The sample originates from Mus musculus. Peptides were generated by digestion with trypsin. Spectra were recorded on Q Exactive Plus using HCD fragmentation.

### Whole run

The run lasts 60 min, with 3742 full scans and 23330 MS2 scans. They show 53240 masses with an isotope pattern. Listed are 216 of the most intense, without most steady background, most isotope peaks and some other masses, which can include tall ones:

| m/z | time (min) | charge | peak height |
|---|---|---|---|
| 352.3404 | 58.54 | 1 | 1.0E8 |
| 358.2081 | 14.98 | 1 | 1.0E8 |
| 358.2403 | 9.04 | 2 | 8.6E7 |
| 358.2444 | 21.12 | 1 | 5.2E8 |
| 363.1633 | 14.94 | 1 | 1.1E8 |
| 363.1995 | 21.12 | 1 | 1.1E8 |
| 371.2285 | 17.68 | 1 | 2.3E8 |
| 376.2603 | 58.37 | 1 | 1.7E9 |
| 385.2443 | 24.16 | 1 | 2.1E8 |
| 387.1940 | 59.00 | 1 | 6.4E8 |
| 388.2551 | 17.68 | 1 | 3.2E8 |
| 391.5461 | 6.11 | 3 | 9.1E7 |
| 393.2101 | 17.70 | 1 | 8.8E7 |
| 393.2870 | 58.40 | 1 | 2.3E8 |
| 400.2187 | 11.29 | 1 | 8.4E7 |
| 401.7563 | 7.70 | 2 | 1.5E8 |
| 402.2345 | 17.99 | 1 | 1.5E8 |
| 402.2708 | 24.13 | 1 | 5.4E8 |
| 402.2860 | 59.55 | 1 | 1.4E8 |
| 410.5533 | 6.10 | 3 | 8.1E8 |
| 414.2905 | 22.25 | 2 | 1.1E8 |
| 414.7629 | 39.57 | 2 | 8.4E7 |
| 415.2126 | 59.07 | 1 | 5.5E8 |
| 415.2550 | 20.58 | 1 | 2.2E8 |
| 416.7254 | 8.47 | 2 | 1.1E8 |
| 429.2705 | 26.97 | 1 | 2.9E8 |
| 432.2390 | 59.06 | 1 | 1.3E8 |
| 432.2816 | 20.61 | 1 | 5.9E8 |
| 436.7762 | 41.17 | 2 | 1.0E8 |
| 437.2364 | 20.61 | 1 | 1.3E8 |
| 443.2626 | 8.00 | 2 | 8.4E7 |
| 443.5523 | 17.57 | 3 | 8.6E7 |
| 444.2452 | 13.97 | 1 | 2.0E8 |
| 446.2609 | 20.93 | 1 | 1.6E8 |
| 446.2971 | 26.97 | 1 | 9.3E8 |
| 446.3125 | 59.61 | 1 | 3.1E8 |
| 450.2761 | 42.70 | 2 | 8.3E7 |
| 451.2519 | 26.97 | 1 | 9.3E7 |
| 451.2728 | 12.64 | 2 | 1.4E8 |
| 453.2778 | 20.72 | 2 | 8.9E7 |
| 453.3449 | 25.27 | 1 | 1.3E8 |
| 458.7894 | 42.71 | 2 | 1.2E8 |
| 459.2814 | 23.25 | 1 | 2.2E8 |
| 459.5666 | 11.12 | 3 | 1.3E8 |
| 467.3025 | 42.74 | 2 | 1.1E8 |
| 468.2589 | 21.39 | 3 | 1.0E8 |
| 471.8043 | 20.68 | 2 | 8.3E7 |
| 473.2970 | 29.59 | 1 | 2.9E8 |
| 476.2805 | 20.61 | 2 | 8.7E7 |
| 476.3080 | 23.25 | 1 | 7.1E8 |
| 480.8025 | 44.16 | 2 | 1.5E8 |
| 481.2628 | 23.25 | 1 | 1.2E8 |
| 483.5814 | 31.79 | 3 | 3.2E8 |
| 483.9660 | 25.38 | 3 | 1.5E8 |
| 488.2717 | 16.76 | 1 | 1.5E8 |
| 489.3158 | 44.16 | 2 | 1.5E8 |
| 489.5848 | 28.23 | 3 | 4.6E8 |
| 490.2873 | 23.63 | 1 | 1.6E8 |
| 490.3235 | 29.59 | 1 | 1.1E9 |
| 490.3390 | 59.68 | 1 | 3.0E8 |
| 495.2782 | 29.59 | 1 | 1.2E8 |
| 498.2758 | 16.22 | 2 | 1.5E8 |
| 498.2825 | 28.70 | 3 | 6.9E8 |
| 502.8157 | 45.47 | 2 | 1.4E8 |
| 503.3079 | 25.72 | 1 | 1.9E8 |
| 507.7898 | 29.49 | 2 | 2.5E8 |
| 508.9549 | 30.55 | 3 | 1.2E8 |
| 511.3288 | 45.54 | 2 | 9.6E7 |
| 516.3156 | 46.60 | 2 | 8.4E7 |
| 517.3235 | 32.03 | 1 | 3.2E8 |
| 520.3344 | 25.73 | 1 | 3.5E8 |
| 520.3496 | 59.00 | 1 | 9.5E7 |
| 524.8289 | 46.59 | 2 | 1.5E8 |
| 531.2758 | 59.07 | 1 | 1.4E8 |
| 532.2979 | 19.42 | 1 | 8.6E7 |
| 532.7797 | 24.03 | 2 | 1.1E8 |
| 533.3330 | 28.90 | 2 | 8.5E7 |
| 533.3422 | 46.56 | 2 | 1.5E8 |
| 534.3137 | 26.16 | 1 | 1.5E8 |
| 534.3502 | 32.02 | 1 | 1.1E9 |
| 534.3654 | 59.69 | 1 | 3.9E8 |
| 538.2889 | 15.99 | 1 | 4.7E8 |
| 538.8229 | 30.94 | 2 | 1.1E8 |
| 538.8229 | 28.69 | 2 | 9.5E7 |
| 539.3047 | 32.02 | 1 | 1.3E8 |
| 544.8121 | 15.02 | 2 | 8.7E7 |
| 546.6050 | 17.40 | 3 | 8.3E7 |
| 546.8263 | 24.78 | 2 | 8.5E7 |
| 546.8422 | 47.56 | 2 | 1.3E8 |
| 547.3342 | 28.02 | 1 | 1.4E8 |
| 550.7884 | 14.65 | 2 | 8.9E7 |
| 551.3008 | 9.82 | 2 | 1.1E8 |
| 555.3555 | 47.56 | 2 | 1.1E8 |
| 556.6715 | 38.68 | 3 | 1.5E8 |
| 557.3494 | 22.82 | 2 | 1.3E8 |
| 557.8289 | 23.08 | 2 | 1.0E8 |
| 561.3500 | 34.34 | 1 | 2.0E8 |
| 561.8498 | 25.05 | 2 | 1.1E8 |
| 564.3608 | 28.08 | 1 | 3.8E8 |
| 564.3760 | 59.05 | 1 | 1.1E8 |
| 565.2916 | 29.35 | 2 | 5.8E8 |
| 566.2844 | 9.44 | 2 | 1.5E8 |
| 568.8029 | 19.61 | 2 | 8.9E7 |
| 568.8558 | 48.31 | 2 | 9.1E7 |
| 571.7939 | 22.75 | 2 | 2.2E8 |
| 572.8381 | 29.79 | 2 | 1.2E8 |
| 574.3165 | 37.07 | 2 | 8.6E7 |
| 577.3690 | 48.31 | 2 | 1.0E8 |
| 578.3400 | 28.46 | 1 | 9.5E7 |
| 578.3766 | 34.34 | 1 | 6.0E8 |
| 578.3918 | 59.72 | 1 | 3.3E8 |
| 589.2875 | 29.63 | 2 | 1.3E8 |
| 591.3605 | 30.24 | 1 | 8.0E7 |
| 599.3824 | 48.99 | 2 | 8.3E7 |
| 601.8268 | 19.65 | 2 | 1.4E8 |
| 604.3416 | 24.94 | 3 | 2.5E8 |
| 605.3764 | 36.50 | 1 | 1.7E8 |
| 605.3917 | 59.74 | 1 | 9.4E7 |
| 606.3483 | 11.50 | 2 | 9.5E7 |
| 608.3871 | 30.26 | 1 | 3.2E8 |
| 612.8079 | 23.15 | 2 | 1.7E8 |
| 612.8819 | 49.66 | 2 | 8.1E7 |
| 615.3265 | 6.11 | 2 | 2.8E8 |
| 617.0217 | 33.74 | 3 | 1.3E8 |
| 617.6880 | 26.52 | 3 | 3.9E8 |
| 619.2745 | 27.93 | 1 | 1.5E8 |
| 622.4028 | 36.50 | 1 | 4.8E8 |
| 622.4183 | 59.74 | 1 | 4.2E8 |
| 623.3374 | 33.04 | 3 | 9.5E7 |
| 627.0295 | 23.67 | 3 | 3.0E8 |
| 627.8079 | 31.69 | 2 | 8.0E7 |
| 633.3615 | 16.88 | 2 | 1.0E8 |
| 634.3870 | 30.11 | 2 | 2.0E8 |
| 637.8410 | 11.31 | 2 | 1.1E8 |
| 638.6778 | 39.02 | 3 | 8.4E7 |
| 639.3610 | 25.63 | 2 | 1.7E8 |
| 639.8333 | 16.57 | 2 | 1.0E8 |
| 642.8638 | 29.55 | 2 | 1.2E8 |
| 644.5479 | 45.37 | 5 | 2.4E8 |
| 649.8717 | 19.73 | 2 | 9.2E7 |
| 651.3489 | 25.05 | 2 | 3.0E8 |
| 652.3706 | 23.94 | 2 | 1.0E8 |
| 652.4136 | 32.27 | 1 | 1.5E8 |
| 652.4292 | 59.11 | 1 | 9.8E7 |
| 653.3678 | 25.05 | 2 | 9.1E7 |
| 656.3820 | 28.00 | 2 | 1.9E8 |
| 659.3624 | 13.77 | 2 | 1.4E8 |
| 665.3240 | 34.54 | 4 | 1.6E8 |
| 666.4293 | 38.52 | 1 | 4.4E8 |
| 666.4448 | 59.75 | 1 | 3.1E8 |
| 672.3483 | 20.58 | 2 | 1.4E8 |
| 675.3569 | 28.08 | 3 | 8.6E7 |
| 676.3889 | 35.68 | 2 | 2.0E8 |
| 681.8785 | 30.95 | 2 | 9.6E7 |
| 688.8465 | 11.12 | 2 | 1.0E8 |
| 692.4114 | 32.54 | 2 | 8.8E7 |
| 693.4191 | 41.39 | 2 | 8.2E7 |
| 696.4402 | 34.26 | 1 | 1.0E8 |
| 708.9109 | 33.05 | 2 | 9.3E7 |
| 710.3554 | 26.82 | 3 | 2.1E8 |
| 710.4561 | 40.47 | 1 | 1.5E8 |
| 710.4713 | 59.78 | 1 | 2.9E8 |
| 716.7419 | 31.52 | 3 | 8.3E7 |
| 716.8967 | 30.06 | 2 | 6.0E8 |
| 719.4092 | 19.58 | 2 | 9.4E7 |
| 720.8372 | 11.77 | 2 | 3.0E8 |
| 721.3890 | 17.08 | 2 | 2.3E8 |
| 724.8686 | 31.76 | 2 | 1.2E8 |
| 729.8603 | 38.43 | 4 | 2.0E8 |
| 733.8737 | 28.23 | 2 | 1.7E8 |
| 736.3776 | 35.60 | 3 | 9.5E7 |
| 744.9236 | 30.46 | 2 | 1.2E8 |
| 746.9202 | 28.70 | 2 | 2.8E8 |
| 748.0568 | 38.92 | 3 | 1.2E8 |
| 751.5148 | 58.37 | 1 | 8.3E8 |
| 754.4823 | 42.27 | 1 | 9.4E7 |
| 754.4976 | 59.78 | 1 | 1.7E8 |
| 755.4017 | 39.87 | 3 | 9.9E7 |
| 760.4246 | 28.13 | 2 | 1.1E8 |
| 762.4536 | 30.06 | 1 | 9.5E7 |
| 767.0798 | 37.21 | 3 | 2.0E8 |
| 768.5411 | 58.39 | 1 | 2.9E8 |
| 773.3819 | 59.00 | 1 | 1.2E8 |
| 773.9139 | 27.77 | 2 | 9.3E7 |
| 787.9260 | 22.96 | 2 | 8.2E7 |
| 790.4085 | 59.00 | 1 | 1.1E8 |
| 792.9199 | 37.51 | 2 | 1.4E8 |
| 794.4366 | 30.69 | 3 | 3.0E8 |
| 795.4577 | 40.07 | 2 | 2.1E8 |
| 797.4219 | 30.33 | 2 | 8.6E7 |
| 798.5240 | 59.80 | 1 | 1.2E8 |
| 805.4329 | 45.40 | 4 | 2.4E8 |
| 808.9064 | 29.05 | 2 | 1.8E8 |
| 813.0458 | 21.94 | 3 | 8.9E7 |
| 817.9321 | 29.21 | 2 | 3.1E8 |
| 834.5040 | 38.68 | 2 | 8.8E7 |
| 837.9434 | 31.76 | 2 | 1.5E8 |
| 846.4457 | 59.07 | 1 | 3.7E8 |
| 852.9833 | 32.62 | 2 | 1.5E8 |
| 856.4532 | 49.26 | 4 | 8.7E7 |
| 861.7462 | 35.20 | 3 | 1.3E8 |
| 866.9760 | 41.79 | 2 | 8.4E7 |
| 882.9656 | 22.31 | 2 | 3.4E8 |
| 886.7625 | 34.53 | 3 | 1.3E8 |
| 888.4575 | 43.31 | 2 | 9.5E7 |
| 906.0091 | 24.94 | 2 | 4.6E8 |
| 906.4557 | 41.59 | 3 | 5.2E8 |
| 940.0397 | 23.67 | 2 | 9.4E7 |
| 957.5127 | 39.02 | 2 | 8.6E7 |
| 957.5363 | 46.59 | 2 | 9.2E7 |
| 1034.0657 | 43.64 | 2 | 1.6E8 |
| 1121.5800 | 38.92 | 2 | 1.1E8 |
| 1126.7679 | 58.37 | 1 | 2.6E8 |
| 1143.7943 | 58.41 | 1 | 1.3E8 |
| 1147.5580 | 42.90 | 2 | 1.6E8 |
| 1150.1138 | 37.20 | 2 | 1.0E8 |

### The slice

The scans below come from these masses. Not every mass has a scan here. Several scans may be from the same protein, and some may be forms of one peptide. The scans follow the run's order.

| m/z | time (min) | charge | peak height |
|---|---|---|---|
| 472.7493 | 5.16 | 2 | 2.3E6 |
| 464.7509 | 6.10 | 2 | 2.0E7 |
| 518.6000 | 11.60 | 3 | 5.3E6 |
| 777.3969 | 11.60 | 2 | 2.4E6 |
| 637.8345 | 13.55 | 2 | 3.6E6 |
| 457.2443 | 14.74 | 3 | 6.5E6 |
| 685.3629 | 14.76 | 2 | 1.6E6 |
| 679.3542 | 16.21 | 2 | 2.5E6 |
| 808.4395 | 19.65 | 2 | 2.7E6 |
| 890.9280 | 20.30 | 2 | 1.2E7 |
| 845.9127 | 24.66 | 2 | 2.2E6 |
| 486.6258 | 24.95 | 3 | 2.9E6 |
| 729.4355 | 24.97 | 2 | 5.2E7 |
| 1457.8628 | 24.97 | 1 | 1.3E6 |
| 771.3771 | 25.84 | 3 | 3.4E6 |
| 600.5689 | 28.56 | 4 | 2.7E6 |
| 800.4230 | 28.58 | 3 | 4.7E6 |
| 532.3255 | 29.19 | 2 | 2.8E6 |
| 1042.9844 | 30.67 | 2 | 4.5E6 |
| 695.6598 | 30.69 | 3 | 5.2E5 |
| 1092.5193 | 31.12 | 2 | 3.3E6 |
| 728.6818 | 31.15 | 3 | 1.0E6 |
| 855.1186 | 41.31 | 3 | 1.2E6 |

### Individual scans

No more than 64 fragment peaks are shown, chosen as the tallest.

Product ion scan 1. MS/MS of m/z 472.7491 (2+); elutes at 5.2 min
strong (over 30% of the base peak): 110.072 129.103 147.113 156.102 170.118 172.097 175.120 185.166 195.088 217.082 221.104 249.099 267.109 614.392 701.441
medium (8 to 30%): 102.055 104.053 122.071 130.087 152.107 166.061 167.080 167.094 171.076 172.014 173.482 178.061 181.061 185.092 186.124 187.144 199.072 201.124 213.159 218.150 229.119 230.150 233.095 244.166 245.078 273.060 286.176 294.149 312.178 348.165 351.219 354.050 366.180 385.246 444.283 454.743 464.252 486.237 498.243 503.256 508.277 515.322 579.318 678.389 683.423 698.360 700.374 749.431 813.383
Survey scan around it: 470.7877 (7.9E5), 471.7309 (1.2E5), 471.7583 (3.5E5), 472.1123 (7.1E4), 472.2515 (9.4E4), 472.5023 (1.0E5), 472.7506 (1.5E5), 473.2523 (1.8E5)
Labelled peaks: 147.113 [y1]; 294.149 [y2]; 508.277 [y3]; 579.318 [y4]; 678.389 [y5]; 267.109 [b2]; 366.180 [b3]; 129.103 [y1-18]; 130.087 [y1-17]; 230.150 [y2-64]; 444.283 [y3-64]; 515.322 [y4-64]; 614.392 [y5-64]; 249.099 [b2-18]; 348.165 [b3-18]; 102.055 [a1]; 385.246 [VAK[hydroxyisobutyryl] internal]; 104.053 [immonium M]; 110.072 [immonium H]
Sequences that fit:
1. EHVAK[hydroxyisobutyryl]M[Oxidation]K (good, 90%)
Source protein: Septin-7 (Septin7, O55131)

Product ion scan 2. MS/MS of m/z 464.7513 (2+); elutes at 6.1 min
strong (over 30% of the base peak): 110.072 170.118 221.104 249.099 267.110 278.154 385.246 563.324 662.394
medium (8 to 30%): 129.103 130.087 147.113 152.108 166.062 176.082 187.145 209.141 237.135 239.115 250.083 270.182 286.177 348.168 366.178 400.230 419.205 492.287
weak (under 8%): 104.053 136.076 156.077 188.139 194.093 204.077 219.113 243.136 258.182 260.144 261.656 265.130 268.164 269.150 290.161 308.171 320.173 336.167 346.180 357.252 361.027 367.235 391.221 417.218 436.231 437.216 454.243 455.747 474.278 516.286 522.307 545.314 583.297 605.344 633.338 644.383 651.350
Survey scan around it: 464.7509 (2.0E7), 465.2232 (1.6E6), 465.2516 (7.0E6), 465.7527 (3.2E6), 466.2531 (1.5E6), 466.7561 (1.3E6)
Relative to scan 1, this peptide measures about 16.00 Da lighter. The peaks in common include scan 1's b2, b3 and y1. Moved by the same mass: that scan's y2 to 278.154, y3 to 492.287, y4 to 563.324, y5 to 662.394.
Labelled peaks: 147.113 [y1]; 278.154 [y2]; 492.287 [y3]; 563.324 [y4]; 662.394 [y5]; 400.230 [y6^2]; 267.110 [b2]; 366.178 [b3]; 437.216 [b4]; 219.113 [b4^2]; 651.350 [b5]; 129.103 [y1-18]; 130.087 [y1-17]; 260.144 [y2-18]; 474.278 [y3-18]; 545.314 [y4-18]; 249.099 [b2-18]; 348.168 [b3-18]; 419.205 [b4-18]; 633.338 [b5-18]; 239.115 [a2]; 455.747 [parent-18^2]; 209.141 [HV-28 internal]; 237.135 [HV internal]; 258.182 [AK[hydroxyisobutyryl]-28 internal]; 286.177 [AK[hydroxyisobutyryl] internal]; 308.171 [HVA internal]; 346.180 [K[hydroxyisobutyryl]M internal]; 385.246 [VAK[hydroxyisobutyryl] internal]; 417.218 [AK[hydroxyisobutyryl]M internal]; 516.286 [VAK[hydroxyisobutyryl]M internal]; 522.307 [HVAK[hydroxyisobutyryl] internal]; 104.053 [immonium M]; 110.072 [immonium H]
Sequences that fit:
1. EHVAK[hydroxyisobutyryl]MK (good, 90%)
Source protein: Septin-7 (Septin7, O55131)

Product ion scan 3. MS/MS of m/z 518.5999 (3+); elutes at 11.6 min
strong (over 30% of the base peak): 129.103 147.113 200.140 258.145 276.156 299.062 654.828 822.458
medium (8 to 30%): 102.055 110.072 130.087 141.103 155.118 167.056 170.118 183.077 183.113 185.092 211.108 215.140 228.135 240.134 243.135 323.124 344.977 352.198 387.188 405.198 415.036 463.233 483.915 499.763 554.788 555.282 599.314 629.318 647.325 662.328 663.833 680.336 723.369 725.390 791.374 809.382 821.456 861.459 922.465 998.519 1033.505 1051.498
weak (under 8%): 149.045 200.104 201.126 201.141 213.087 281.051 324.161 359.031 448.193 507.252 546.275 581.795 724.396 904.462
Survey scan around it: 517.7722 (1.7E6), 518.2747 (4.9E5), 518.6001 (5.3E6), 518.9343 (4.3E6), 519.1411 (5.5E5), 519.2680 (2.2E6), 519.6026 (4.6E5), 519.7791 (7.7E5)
Labelled peaks: 147.113 [y1]; 276.156 [y2]; 405.198 [y3]; 647.325 [y5]; 861.459 [y6]; 998.519 [y7]; 499.763 [y7^2]; 599.314 [y9^2]; 663.833 [y10^2]; 228.135 [b2]; 129.103 [y1-18]; 130.087 [y1-17]; 258.145 [y2-18]; 387.188 [y3-18]; 629.318 [y5-18]; 554.788 [y8-18^2]; 555.282 [y8-17^2]; 654.828 [y10-18^2]; 211.108 [b2-17]; 200.140 [a2]; 200.104 [AQ internal]; 215.140 [LE-28 internal]; 243.135 [LE internal]; 352.198 [HK[hydroxyisobutyryl] internal]; 102.055 [immonium E]; 110.072 [immonium H]
Sequences that fit:
1. NLEAQHK[hydroxyisobutyryl]ELEEK (good, 90%)
Source protein: Septin-7 (Septin7, O55131)

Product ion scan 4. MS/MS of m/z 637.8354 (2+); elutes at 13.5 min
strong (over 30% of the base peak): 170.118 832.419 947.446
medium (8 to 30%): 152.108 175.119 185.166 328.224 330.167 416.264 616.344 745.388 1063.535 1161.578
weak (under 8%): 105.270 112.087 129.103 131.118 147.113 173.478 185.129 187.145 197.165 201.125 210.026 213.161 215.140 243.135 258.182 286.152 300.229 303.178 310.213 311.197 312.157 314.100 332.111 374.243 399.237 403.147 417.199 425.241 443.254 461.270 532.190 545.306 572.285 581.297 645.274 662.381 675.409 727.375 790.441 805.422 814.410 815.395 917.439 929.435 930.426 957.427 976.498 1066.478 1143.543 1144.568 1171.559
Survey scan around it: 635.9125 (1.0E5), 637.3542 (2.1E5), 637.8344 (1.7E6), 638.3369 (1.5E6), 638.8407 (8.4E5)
Labelled peaks: 175.119 [y1]; 303.178 [y2]; 416.264 [y3]; 545.306 [y4]; 616.344 [y5]; 745.388 [y6]; 832.419 [y7]; 947.446 [y8]; 1161.578 [y9]; 581.297 [y9^2]; 328.224 [b2]; 443.254 [b3]; 330.167 [b5^2]; 286.152 [y2-17]; 399.237 [y3-17]; 727.375 [y6-18]; 814.410 [y7-18]; 815.395 [y7-17]; 929.435 [y8-18]; 930.426 [y8-17]; 572.285 [y9-18^2]; 310.213 [b2-18]; 311.197 [b2-17]; 425.241 [b3-18]; 300.229 [a2]; 215.140 [EL-28 internal]; 243.135 [EL internal]; 314.100 [DSE-18 internal]; 332.111 [DSE internal]; 403.147 [DSEA internal]; 417.199 [K[hydroxyisobutyryl]DS internal]; 112.087 [immonium R-17]
Sequences that fit:
1. LK[hydroxyisobutyryl]DSEAELQR (good, 90%)
Source protein: Septin-7 (Septin7, O55131)

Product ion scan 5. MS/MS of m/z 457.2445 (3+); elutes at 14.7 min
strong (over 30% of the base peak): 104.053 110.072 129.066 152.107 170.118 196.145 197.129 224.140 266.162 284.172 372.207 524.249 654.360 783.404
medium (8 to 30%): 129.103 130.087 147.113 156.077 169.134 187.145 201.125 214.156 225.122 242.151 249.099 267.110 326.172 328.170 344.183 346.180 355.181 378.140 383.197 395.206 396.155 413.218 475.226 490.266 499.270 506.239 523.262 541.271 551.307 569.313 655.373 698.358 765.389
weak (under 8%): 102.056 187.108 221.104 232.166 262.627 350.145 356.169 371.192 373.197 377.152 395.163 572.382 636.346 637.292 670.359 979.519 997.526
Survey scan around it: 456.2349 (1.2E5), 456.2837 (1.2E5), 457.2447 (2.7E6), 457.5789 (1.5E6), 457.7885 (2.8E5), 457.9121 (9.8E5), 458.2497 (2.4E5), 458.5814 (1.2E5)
Labelled peaks: 147.113 [y1]; 284.172 [y2]; 413.218 [y3]; 541.271 [y4]; 654.360 [y5]; 783.404 [y6]; 997.526 [y7]; 499.270 [y7^2]; 242.151 [b2]; 373.197 [b3]; 129.103 [y1-18]; 130.087 [y1-17]; 266.162 [y2-18]; 395.206 [y3-18]; 523.262 [y4-18]; 524.249 [y4-17]; 262.627 [y4-17^2]; 636.346 [y5-18]; 765.389 [y6-18]; 383.197 [y6-18^2]; 979.519 [y7-18]; 490.266 [y7-18^2]; 224.140 [b2-18]; 225.122 [b2-17]; 355.181 [b3-18]; 356.169 [b3-17]; 569.313 [b4-18]; 698.358 [b5-18]; 214.156 [a2]; 249.099 [EH-18 internal]; 267.110 [EH internal]; 326.172 [K[hydroxyisobutyryl]E-18 internal]; 344.183 [K[hydroxyisobutyryl]E internal]; 346.180 [MK[hydroxyisobutyryl] internal]; 371.192 [EIQ internal]; 475.226 [MK[hydroxyisobutyryl]E internal]; 102.056 [immonium E]; 104.053 [immonium M]; 110.072 [immonium H]
Sequences that fit:
1. QIMK[hydroxyisobutyryl]EIQEHK (good, 90%)
Source protein: Septin-7 (Septin7, O55131)

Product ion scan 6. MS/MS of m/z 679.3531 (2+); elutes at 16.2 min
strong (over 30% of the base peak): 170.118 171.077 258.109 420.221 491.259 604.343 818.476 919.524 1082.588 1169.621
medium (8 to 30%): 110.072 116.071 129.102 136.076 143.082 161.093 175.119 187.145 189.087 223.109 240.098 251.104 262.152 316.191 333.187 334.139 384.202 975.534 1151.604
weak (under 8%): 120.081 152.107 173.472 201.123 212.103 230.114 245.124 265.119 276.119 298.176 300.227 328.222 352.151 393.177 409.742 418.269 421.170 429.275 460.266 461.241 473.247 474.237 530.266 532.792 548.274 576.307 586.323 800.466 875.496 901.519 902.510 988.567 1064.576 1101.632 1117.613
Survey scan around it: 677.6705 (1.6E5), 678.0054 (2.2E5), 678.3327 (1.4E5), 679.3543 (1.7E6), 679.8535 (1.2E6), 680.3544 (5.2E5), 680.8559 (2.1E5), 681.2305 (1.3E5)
Labelled peaks: 175.119 [y1]; 262.152 [y2]; 333.187 [y3]; 420.221 [y4]; 491.259 [y5]; 604.343 [y6]; 818.476 [y7]; 409.742 [y7^2]; 919.524 [y8]; 460.266 [y8^2]; 1082.588 [y9]; 1169.621 [y10]; 189.087 [b2]; 276.119 [b3]; 245.124 [y2-17]; 473.247 [y5-18]; 474.237 [y5-17]; 800.466 [y7-18]; 901.519 [y8-18]; 1064.576 [y9-18]; 532.792 [y9-18^2]; 1151.604 [y10-18]; 576.307 [y10-18^2]; 171.077 [b2-18]; 258.109 [b3-18]; 421.170 [b4-18]; 161.093 [a2]; 212.103 [ASA-18 internal]; 223.109 [SY-28 internal]; 230.114 [ASA internal]; 251.104 [SY internal]; 265.119 [YT internal]; 300.227 [K[hydroxyisobutyryl]I-28 internal]; 328.222 [K[hydroxyisobutyryl]I internal]; 334.139 [TSY-18 internal]; 352.151 [TSY internal]; 429.275 [TK[hydroxyisobutyryl]I internal]; 136.076 [immonium Y]
Sequences that fit:
1. STSYTK[hydroxyisobutyryl]IASASR (good, 90%)
Source protein: Serine/threonine-protein kinase DCLK1 (Dclk1, Q9JLM8)

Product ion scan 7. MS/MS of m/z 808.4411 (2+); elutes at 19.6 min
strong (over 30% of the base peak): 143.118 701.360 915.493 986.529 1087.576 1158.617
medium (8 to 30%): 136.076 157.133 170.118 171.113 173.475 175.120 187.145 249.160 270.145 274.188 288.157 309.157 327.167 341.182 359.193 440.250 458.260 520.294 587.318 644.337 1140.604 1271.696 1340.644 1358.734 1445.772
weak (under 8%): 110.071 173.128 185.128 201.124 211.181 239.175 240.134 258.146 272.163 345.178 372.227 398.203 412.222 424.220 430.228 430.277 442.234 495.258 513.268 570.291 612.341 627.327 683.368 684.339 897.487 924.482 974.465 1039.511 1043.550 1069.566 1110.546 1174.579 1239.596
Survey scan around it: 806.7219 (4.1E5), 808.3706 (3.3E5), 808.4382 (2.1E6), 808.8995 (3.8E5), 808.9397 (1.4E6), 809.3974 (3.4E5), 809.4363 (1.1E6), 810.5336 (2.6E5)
Labelled peaks: 175.120 [y1]; 274.188 [y2]; 587.318 [y5]; 644.337 [y6]; 701.360 [y7]; 915.493 [y8]; 986.529 [y9]; 1087.576 [y10]; 1158.617 [y11]; 1271.696 [y12]; 1358.734 [y13]; 1445.772 [y14]; 171.113 [b2]; 258.146 [b3]; 345.178 [b4]; 458.260 [b5]; 570.291 [y5-17]; 684.339 [y7-17]; 1069.566 [y10-18]; 1140.604 [y11-18]; 240.134 [b3-18]; 327.167 [b4-18]; 440.250 [b5-18]; 612.341 [b7-18]; 143.118 [a2]; 157.133 [LA-28 internal]; 173.128 [SL-28 internal]; 185.128 [LA internal]; 201.124 [SL internal]; 270.145 [SSL-18 internal]; 272.163 [K[hydroxyisobutyryl]G internal]; 288.157 [SSL internal]; 359.193 [SSLA internal]
Sequences that fit:
1. AVSSLATAK[hydroxyisobutyryl]GGPSEVR (good, 90%)
Source protein: Serine/threonine-protein kinase DCLK1 (Dclk1, Q9JLM8)

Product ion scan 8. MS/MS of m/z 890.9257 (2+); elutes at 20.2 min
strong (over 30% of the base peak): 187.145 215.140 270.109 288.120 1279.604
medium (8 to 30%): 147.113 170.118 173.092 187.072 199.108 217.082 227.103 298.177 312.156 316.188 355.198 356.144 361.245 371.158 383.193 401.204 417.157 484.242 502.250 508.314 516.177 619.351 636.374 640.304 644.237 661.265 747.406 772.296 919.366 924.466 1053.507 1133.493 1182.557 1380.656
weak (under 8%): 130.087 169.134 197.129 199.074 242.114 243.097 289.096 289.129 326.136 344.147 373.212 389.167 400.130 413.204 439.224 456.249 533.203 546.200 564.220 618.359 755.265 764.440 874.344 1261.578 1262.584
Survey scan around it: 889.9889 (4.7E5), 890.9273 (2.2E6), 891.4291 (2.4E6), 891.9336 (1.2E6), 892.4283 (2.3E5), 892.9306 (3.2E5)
Labelled peaks: 147.113 [y1]; 361.245 [y2]; 508.314 [y3]; 636.374 [y4]; 924.466 [y6]; 1053.507 [y7]; 1182.557 [y8]; 1279.604 [y9]; 640.304 [y9^2]; 1380.656 [y10]; 187.072 [b2]; 288.120 [b3]; 401.204 [b4]; 502.250 [b5]; 130.087 [y1-17]; 618.359 [y4-18]; 619.351 [y4-17]; 747.406 [y5-17]; 1262.584 [y9-17]; 270.109 [b3-18]; 383.193 [b4-18]; 484.242 [b5-18]; 373.212 [a4]; 187.145 [TL-28 internal]; 197.129 [TL-18 internal]; 199.074 [DT-18 internal]; 199.108 [TP internal]; 215.140 [TL internal]; 217.082 [DT internal]; 227.103 [PE internal]; 289.096 [C[Carbamidomethyl]Q internal]; 298.177 [TLT-18 internal]; 316.188 [TLT internal]; 356.144 [PEE internal]; 417.157 [C[Carbamidomethyl]QQ internal]; 516.177 [PEEC[Carbamidomethyl] internal]; 546.200 [EC[Carbamidomethyl]QQ internal]; 644.237 [PEEC[Carbamidomethyl]Q internal]; 772.296 [PEEC[Carbamidomethyl]QQ internal]
Sequences that fit:
1. ADTLTPEEC[Carbamidomethyl]QQFK[hydroxyisobutyryl]K (good, 90%)
Source protein: Septin-7 (Septin7, O55131)

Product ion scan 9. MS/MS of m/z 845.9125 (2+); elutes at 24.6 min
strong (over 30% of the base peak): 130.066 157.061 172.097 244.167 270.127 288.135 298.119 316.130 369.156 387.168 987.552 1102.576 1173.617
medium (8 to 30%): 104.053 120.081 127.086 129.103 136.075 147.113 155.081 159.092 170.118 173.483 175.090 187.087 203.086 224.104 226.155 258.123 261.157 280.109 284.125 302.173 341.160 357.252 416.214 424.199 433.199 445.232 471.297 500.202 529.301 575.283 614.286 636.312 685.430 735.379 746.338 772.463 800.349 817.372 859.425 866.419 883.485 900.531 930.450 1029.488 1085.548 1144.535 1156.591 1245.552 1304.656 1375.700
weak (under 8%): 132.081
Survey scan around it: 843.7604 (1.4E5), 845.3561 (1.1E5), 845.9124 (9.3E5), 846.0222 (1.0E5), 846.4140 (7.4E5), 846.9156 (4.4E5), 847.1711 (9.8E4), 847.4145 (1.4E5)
Labelled peaks: 147.113 [y1]; 244.167 [y2]; 357.252 [y3]; 471.297 [y4]; 685.430 [y5]; 772.463 [y6]; 900.531 [y7]; 987.552 [y8]; 1102.576 [y9]; 1173.617 [y10]; 1304.656 [y11]; 1375.700 [y12]; 316.130 [b2]; 387.168 [b3]; 129.103 [y1-18]; 226.155 [y2-18]; 883.485 [y7-17]; 1085.548 [y9-17]; 1156.591 [y10-17]; 298.119 [b2-18]; 369.156 [b3-18]; 500.202 [b4-18]; 288.135 [a2]; 175.090 [AM-28 internal]; 203.086 [AM internal]; 258.123 [WA internal]; 302.173 [SK[hydroxyisobutyryl] internal]; 416.214 [SK[hydroxyisobutyryl]N internal]; 529.301 [SK[hydroxyisobutyryl]NL internal]; 104.053 [immonium M]; 159.092 [immonium W]
Sequences that fit:
1. EWAMADSQSK[hydroxyisobutyryl]NLPK (good, 90%)
Source protein: Amyloid beta precursor like protein 1 (Aplp1, Q03157)

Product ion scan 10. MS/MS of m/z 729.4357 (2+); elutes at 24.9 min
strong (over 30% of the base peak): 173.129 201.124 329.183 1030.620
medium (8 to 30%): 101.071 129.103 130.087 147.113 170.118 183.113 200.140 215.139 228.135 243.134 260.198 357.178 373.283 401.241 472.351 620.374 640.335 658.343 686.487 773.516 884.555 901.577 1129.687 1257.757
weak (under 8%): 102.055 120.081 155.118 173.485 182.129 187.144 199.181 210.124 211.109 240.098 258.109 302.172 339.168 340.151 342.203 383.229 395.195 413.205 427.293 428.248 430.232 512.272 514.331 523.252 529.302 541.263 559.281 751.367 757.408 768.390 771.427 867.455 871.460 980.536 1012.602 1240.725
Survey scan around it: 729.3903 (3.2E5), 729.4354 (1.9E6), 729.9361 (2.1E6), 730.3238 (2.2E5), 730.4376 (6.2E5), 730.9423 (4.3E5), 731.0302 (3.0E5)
Labelled peaks: 147.113 [y1]; 260.198 [y2]; 373.283 [y3]; 472.351 [y4]; 686.487 [y5]; 773.516 [y6]; 901.577 [y7]; 1030.620 [y8]; 1129.687 [y9]; 1257.757 [y10]; 201.124 [b2]; 329.183 [b3]; 428.248 [b4]; 129.103 [y1-18]; 130.087 [y1-17]; 884.555 [y7-17]; 1012.602 [y8-18]; 1240.725 [y10-17]; 620.374 [y10-18^2]; 183.113 [b2-18]; 173.129 [a2]; 200.140 [VQ-28 internal]; 228.135 [VQ internal]; 240.098 [EQ-18 internal]; 258.109 [EQ internal]; 302.172 [SK[hydroxyisobutyryl] internal]; 339.168 [QVE-18 internal]; 357.178 [QVE internal]; 383.229 [SK[hydroxyisobutyryl]V-18 internal]; 401.241 [SK[hydroxyisobutyryl]V internal]; 427.293 [K[hydroxyisobutyryl]VL internal]; 430.232 [QSK[hydroxyisobutyryl] internal]; 529.302 [QSK[hydroxyisobutyryl]V internal]; 101.071 [immonium Q]; 102.055 [immonium E]
Sequences that fit:
1. TVQVEQSK[hydroxyisobutyryl]VLIK (good, 90%)
Source protein: Septin-7 (Septin7, O55131)

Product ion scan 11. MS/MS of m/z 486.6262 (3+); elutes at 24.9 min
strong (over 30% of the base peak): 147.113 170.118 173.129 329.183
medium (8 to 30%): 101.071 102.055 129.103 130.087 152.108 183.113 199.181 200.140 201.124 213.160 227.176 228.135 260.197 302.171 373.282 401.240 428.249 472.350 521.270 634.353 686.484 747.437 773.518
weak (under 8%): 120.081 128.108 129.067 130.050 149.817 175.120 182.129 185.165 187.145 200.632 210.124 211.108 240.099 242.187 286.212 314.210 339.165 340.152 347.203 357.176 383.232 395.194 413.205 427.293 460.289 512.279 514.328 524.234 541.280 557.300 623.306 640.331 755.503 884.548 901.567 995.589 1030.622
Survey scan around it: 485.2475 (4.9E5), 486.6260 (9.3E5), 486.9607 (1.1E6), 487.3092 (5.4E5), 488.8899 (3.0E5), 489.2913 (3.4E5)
The same neutral mass as scan 10, at another charge and at about the same time. The peaks in common include that scan's y1, y2, y3, y4, y5, y6, y7 and y8.
Labelled peaks: 147.113 [y1]; 260.197 [y2]; 373.282 [y3]; 187.145 [y3^2]; 472.350 [y4]; 686.484 [y5]; 773.518 [y6]; 901.567 [y7]; 1030.622 [y8]; 201.124 [b2]; 329.183 [b3]; 428.249 [b4]; 557.300 [b5]; 129.103 [y1-18]; 130.087 [y1-17]; 242.187 [y2-18]; 755.503 [y6-18]; 884.548 [y7-17]; 183.113 [b2-18]; 173.129 [a2]; 185.165 [VL-28 internal]; 199.181 [LI-28 internal]; 200.140 [VQ-28 internal]; 213.160 [VL internal]; 227.176 [LI internal]; 228.135 [VQ internal]; 286.212 [K[hydroxyisobutyryl]V-28 internal]; 302.171 [SK[hydroxyisobutyryl] internal]; 314.210 [K[hydroxyisobutyryl]V internal]; 339.165 [QVE-18 internal]; 357.176 [QVE internal]; 383.232 [SK[hydroxyisobutyryl]V-18 internal]; 401.240 [SK[hydroxyisobutyryl]V internal]; 427.293 [K[hydroxyisobutyryl]VL internal]; 514.328 [SK[hydroxyisobutyryl]VL internal]; 101.071 [immonium Q]; 102.055 [immonium E]
Sequences that fit:
1. TVQVEQSK[hydroxyisobutyryl]VLIK (good, 90%)
Source protein: Septin-7 (Septin7, O55131)

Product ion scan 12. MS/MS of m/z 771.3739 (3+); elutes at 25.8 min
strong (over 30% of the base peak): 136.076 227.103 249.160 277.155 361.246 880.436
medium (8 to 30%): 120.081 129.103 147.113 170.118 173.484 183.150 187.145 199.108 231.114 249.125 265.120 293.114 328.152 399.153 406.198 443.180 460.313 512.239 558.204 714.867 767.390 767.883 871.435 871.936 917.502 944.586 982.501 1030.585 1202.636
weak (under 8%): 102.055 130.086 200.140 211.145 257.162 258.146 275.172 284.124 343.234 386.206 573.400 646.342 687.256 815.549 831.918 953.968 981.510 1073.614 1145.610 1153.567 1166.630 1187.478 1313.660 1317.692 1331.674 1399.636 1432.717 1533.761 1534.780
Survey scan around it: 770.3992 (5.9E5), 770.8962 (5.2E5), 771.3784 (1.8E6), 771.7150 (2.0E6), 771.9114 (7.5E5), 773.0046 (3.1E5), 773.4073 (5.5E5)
Labelled peaks: 147.113 [y1]; 361.246 [y2]; 460.313 [y3]; 573.400 [y4]; 815.549 [y6]; 944.586 [y7]; 1073.614 [y8]; 1317.692 [y10]; 1432.717 [y11]; 1533.761 [y12]; 767.390 [y12^2]; 831.918 [y13^2]; 880.436 [y14^2]; 953.968 [y15^2]; 277.155 [b2]; 406.198 [b3]; 129.103 [y1-18]; 130.086 [y1-17]; 343.234 [y2-18]; 871.435 [y14-18^2]; 871.936 [y14-17^2]; 249.160 [a2]; 199.108 [PE-28 internal]; 227.103 [PE internal]; 265.120 [YE-28 internal]; 293.114 [YE internal]; 328.152 [PET internal]; 443.180 [PETD internal]; 558.204 [PETDD internal]; 102.055 [immonium E]; 120.081 [immonium F]; 136.076 [immonium Y]
Sequences that fit:
1. IYEFPETDDEEENKLVK[hydroxyisobutyryl]K (good, 90%)
Source protein: Septin-7 (Septin7, O55131)

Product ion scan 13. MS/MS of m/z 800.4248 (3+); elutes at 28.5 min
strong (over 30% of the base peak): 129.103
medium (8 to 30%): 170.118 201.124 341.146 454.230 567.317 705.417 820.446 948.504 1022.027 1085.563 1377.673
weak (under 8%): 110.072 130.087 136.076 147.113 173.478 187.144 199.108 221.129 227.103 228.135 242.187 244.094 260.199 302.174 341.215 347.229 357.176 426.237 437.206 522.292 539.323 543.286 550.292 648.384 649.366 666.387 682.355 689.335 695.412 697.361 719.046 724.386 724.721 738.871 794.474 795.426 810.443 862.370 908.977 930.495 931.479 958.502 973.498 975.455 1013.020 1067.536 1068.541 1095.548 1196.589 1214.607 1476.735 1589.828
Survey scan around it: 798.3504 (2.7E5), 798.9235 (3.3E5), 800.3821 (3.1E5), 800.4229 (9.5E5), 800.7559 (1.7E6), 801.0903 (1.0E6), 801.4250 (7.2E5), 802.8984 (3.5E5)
Labelled peaks: 147.113 [y1]; 260.199 [y2]; 347.229 [y3]; 705.417 [y6]; 820.446 [y7]; 948.504 [y8]; 1085.563 [y9]; 543.286 [y9^2]; 1214.607 [y10]; 1377.673 [y11]; 689.335 [y11^2]; 1476.735 [y12]; 738.871 [y12^2]; 1589.828 [y13]; 795.426 [y13^2]; 908.977 [y15^2]; 973.498 [y16^2]; 1022.027 [y17^2]; 724.386 [y18^3]; 697.361 [b6]; 810.443 [b7]; 129.103 [y1-18]; 130.087 [y1-17]; 242.187 [y2-18]; 930.495 [y8-18]; 931.479 [y8-17]; 1068.541 [y9-17]; 1196.589 [y10-18]; 1013.020 [y17-18^2]; 201.124 [a2]; 199.108 [PE-28 internal]; 227.103 [PE internal]; 228.135 [NL internal]; 244.094 [EN internal]; 302.174 [SK[hydroxyisobutyryl] internal]; 341.146 [PEN internal]; 357.176 [ENL internal]; 454.230 [PENL internal]; 567.317 [PENLL internal]; 666.387 [PENLLV internal]; 110.072 [immonium H]; 136.076 [immonium Y]; 724.721 [y18^3 iso1]
Sequences that fit:
1. DIKPENLLVYEHQDGSK[hydroxyisobutyryl]SLK (good, 85%)
Source protein: Serine/threonine-protein kinase DCLK1 (Dclk1, Q9JLM8)

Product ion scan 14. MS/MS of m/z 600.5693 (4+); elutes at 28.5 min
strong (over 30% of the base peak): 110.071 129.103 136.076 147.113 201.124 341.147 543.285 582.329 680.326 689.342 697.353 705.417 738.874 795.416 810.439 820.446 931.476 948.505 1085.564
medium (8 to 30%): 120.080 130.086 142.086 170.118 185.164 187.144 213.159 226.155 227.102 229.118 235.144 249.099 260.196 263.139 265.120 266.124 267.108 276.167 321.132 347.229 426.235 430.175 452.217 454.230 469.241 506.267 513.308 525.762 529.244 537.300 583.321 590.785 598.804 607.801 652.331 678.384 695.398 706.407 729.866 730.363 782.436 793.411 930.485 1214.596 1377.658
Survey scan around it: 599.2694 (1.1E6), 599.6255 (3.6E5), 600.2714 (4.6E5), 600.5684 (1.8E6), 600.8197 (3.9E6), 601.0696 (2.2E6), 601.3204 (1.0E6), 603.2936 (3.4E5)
Same neutral mass as scan 13, at another charge and at about the same time. The peaks in common include scan 13's y8, y9, y9^2, y10, y11, y11^2, y12^2 and y13^2.
Labelled peaks: 147.113 [y1]; 260.196 [y2]; 347.229 [y3]; 705.417 [y6]; 820.446 [y7]; 948.505 [y8]; 1085.564 [y9]; 543.285 [y9^2]; 1214.596 [y10]; 607.801 [y10^2]; 1377.658 [y11]; 689.342 [y11^2]; 738.874 [y12^2]; 795.416 [y13^2]; 229.118 [b2]; 697.353 [b6]; 810.439 [b7]; 129.103 [y1-18]; 130.086 [y1-17]; 930.485 [y8-18]; 931.476 [y8-17]; 598.804 [y10-18^2]; 729.866 [y12-18^2]; 730.363 [y12-17^2]; 680.326 [b6-17]; 793.411 [b7-17]; 201.124 [a2]; 185.164 [LV-28 internal]; 213.159 [LV internal]; 226.155 [KP internal]; 227.102 [PE internal]; 235.144 [VY-28 internal]; 249.099 [EH-18 internal]; 263.139 [VY internal]; 266.124 [HQ internal]; 267.108 [EH internal]; 341.147 [PEN internal]; 430.175 [YEH internal]; 454.230 [PENL internal]; 469.241 [KPEN internal]; 529.244 [VYEH internal]; 110.071 [immonium H]; 136.076 [immonium Y]
Sequences that fit:
1. DIKPENLLVYEHQDGSK[hydroxyisobutyryl]SLK (good, 90%)
Source protein: Serine/threonine-protein kinase DCLK1 (Dclk1, Q9JLM8)

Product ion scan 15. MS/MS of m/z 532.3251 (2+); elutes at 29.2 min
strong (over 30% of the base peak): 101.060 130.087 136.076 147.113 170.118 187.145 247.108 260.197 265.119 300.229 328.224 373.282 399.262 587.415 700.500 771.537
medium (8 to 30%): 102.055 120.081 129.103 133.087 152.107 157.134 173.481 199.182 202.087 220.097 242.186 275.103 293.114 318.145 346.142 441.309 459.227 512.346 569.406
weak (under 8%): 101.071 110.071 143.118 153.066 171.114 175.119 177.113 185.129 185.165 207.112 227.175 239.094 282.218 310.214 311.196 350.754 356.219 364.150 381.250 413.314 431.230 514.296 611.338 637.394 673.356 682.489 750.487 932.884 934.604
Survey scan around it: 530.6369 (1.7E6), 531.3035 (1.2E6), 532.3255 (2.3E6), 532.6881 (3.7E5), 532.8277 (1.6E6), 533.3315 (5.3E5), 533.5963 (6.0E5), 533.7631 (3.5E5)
Labelled peaks: 147.113 [y1]; 260.197 [y2]; 373.282 [y3]; 587.415 [y4]; 700.500 [y5]; 350.754 [y5^2]; 771.537 [y6]; 934.604 [y7]; 293.114 [b2]; 364.150 [b3]; 129.103 [y1-18]; 130.087 [y1-17]; 242.186 [y2-18]; 569.406 [y4-18]; 275.103 [b2-18]; 346.142 [b3-18]; 459.227 [b4-18]; 673.356 [b5-18]; 102.055 [a1]; 265.119 [a2]; 157.134 [AL-28 internal]; 185.129 [AL internal]; 199.182 [II-28 internal]; 227.175 [II internal]; 300.229 [LK[hydroxyisobutyryl]-28 internal]; 328.224 [LK[hydroxyisobutyryl] internal]; 399.262 [ALK[hydroxyisobutyryl] internal]; 441.309 [LK[hydroxyisobutyryl]I internal]; 512.346 [ALK[hydroxyisobutyryl]I internal]; 136.076 [immonium Y]
Sequences that fit:
1. EYALK[hydroxyisobutyryl]IIK (good, 90%)
Source protein: Serine/threonine-protein kinase DCLK1 (Dclk1, Q9JLM8)

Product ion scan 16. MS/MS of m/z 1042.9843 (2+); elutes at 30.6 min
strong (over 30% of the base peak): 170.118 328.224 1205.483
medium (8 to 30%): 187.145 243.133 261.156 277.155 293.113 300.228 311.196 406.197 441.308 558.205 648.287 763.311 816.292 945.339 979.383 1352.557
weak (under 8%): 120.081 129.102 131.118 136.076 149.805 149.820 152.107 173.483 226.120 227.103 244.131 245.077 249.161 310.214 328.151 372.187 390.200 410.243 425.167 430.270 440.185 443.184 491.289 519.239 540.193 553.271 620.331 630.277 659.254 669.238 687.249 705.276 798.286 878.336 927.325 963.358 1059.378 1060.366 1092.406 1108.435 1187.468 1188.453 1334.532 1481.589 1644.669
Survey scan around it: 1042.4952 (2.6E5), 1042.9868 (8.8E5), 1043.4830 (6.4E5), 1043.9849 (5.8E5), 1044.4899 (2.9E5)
Labelled peaks: 261.156 [y2]; 390.200 [y3]; 519.239 [y4]; 648.287 [y5]; 763.311 [y6]; 878.336 [y7]; 979.383 [y8]; 1108.435 [y9]; 1205.483 [y10]; 1352.557 [y11]; 1481.589 [y12]; 1644.669 [y13]; 328.224 [b2]; 441.308 [b3]; 129.102 [y1-18]; 244.131 [y2-17]; 372.187 [y3-18]; 630.277 [y5-18]; 1187.468 [y10-18]; 1188.453 [y10-17]; 1334.532 [y11-18]; 310.214 [b2-18]; 311.196 [b2-17]; 300.228 [a2]; 227.103 [PE internal]; 245.077 [DE internal]; 249.161 [IY-28 internal]; 277.155 [IY internal]; 293.113 [YE internal]; 328.151 [PET internal]; 406.197 [IYE internal]; 440.185 [YEF internal]; 491.289 [K[hydroxyisobutyryl]IY internal]; 558.205 [PETDD internal]; 620.331 [K[hydroxyisobutyryl]IYE internal]; 687.249 [PETDDE internal]; 120.081 [immonium F]; 136.076 [immonium Y]
Sequences that fit:
1. IK[hydroxyisobutyryl]IYEFPETDDEEENK (good, 90%)
Source protein: Septin-7 (Septin7, O55131)

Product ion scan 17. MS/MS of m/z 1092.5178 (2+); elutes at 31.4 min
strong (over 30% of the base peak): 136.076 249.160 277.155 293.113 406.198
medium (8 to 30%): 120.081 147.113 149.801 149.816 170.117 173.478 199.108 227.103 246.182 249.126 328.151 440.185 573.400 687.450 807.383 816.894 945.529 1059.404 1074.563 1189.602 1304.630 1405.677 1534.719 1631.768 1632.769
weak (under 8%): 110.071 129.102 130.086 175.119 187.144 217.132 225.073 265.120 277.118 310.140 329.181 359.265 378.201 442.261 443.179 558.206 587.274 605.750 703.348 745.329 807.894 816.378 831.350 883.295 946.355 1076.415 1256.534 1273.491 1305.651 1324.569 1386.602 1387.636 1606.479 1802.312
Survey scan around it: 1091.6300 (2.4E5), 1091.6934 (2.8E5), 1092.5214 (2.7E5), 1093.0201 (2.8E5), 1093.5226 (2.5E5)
Relative to scan 12, the neutral mass is about 128.08 Da lighter. The peaks in common include that scan's b2, b3 and y1. Moved by the same mass, divided by the ion's charge: that scan's y8 to 945.529 (y7 here), y10 to 1189.602 (y9 here), y11 to 1304.630 (y10 here), y12 to 1405.677 (y11 here), y12^2 to 703.348 (y11^2 here).
Labelled peaks: 147.113 [y1]; 246.182 [y2]; 359.265 [y3]; 573.400 [y4]; 687.450 [y5]; 945.529 [y7]; 1074.563 [y8]; 1189.602 [y9]; 1304.630 [y10]; 1405.677 [y11]; 703.348 [y11^2]; 1534.719 [y12]; 1631.768 [y13]; 816.378 [y13^2]; 277.155 [b2]; 406.198 [b3]; 129.102 [y1-18]; 130.086 [y1-17]; 807.383 [y13-18^2]; 249.160 [a2]; 378.201 [a3]; 199.108 [PE-28 internal]; 227.103 [PE internal]; 249.126 [EF-28 internal]; 265.120 [YE-28 internal]; 277.118 [EF internal]; 293.113 [YE internal]; 310.140 [PET-18 internal]; 328.151 [PET internal]; 329.181 [NK[hydroxyisobutyryl] internal]; 440.185 [YEF internal]; 443.179 [PETD internal]; 558.206 [PETDD internal]; 120.081 [immonium F]; 136.076 [immonium Y]; 1632.769 [y13 iso1]
Sequences that fit:
1. IYEFPETDDEEENK[hydroxyisobutyryl]LVK (good, 90%)
Source protein: Septin-7 (Septin7, O55131)

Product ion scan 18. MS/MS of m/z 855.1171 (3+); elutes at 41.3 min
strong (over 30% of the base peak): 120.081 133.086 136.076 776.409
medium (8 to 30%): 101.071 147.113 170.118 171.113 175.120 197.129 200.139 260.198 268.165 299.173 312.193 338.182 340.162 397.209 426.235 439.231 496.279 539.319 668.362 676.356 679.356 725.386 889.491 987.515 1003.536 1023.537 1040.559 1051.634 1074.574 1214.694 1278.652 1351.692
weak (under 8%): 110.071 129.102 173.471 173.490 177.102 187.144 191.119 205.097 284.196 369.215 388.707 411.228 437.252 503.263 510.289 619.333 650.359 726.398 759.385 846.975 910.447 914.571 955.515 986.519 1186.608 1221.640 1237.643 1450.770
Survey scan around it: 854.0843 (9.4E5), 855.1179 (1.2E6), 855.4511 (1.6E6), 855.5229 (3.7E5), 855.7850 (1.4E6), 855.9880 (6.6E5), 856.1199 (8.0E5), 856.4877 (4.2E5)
Labelled peaks: 175.120 [y1]; 338.182 [y2]; 437.252 [y3]; 679.356 [y5]; 776.409 [y6]; 388.707 [y6^2]; 889.491 [y7]; 1003.536 [y8]; 1074.574 [y9]; 1221.640 [y10]; 1278.652 [y11]; 171.113 [b2]; 299.173 [b3]; 1023.537 [b9]; 1186.608 [b10]; 759.385 [y6-17]; 986.519 [y8-17]; 177.102 [GF-28 internal]; 205.097 [GF internal]; 284.196 [PK[hydroxyisobutyryl]-28 internal]; 312.193 [PK[hydroxyisobutyryl] internal]; 340.162 [PNQ internal]; 426.235 [PK[hydroxyisobutyryl]N internal]; 439.231 [NLPN internal]; 539.319 [PK[hydroxyisobutyryl]NL internal]; 668.362 [PK[hydroxyisobutyryl]NLE internal]; 725.386 [PK[hydroxyisobutyryl]NLEG internal]; 101.071 [immonium Q]; 120.081 [immonium F]; 136.076 [immonium Y]
Sequences that fit:
1. VAQPK[hydroxyisobutyryl]NLEGYVGFANLPNQVYR (good, 85%)
Source protein: a variant or close relative of Septin-7 (Septin7, O55131)

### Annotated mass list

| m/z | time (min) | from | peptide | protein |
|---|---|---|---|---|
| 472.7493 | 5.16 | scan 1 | EHVAK[hydroxyisobutyryl]M[Oxidation]K | Septin7 |
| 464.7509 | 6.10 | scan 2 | EHVAK[hydroxyisobutyryl]MK | Septin7 |
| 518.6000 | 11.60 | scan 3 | NLEAQHK[hydroxyisobutyryl]ELEEK | Septin7 |
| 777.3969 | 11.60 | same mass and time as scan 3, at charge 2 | NLEAQHK[hydroxyisobutyryl]ELEEK | Septin7 |
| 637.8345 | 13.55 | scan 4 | LK[hydroxyisobutyryl]DSEAELQR | Septin7 |
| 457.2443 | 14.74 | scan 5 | QIMK[hydroxyisobutyryl]EIQEHK | Septin7 |
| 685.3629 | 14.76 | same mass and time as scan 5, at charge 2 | QIMK[hydroxyisobutyryl]EIQEHK | Septin7 |
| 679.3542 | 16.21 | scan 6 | STSYTK[hydroxyisobutyryl]IASASR | Dclk1 |
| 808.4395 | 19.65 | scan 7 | AVSSLATAK[hydroxyisobutyryl]GGPSEVR | Dclk1 |
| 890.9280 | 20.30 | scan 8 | ADTLTPEEC[Carbamidomethyl]QQFK[hydroxyisobutyryl]K | Septin7 |
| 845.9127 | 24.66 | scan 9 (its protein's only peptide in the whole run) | EWAMADSQSK[hydroxyisobutyryl]NLPK | Aplp1 (rests on one peptide) |
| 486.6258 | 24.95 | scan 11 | TVQVEQSK[hydroxyisobutyryl]VLIK | Septin7 |
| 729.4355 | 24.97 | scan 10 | TVQVEQSK[hydroxyisobutyryl]VLIK | Septin7 |
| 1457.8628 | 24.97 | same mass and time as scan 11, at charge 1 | TVQVEQSK[hydroxyisobutyryl]VLIK | Septin7 |
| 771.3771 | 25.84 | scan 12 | IYEFPETDDEEENKLVK[hydroxyisobutyryl]K | Septin7 |
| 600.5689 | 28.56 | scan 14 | DIKPENLLVYEHQDGSK[hydroxyisobutyryl]SLK | Dclk1 |
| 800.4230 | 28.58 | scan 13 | DIKPENLLVYEHQDGSK[hydroxyisobutyryl]SLK | Dclk1 |
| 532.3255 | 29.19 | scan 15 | EYALK[hydroxyisobutyryl]IIK | Dclk1 |
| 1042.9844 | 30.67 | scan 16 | IK[hydroxyisobutyryl]IYEFPETDDEEENK | Septin7 |
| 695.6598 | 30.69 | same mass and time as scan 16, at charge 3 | IK[hydroxyisobutyryl]IYEFPETDDEEENK | Septin7 |
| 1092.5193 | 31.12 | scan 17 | IYEFPETDDEEENK[hydroxyisobutyryl]LVK | Septin7 |
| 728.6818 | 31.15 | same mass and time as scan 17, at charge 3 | IYEFPETDDEEENK[hydroxyisobutyryl]LVK | Septin7 |
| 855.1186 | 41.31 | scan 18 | VAQPK[hydroxyisobutyryl]NLEGYVGFANLPNQVYR | a variant or close relative of Septin7 |

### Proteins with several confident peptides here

- Scans 1, 2, 3, 4, 5, 8, 10, 11, 12, 16, 17 and 18: 10 peptides of Septin-7 (Septin7, O55131) or of its close relatives.
- Scans 6, 7, 13, 14 and 15: 4 peptides of Serine/threonine-protein kinase DCLK1 (Dclk1, Q9JLM8). These scans cover residues 162-177, 281-292, 431-438 and 527-546 of its 756 residues.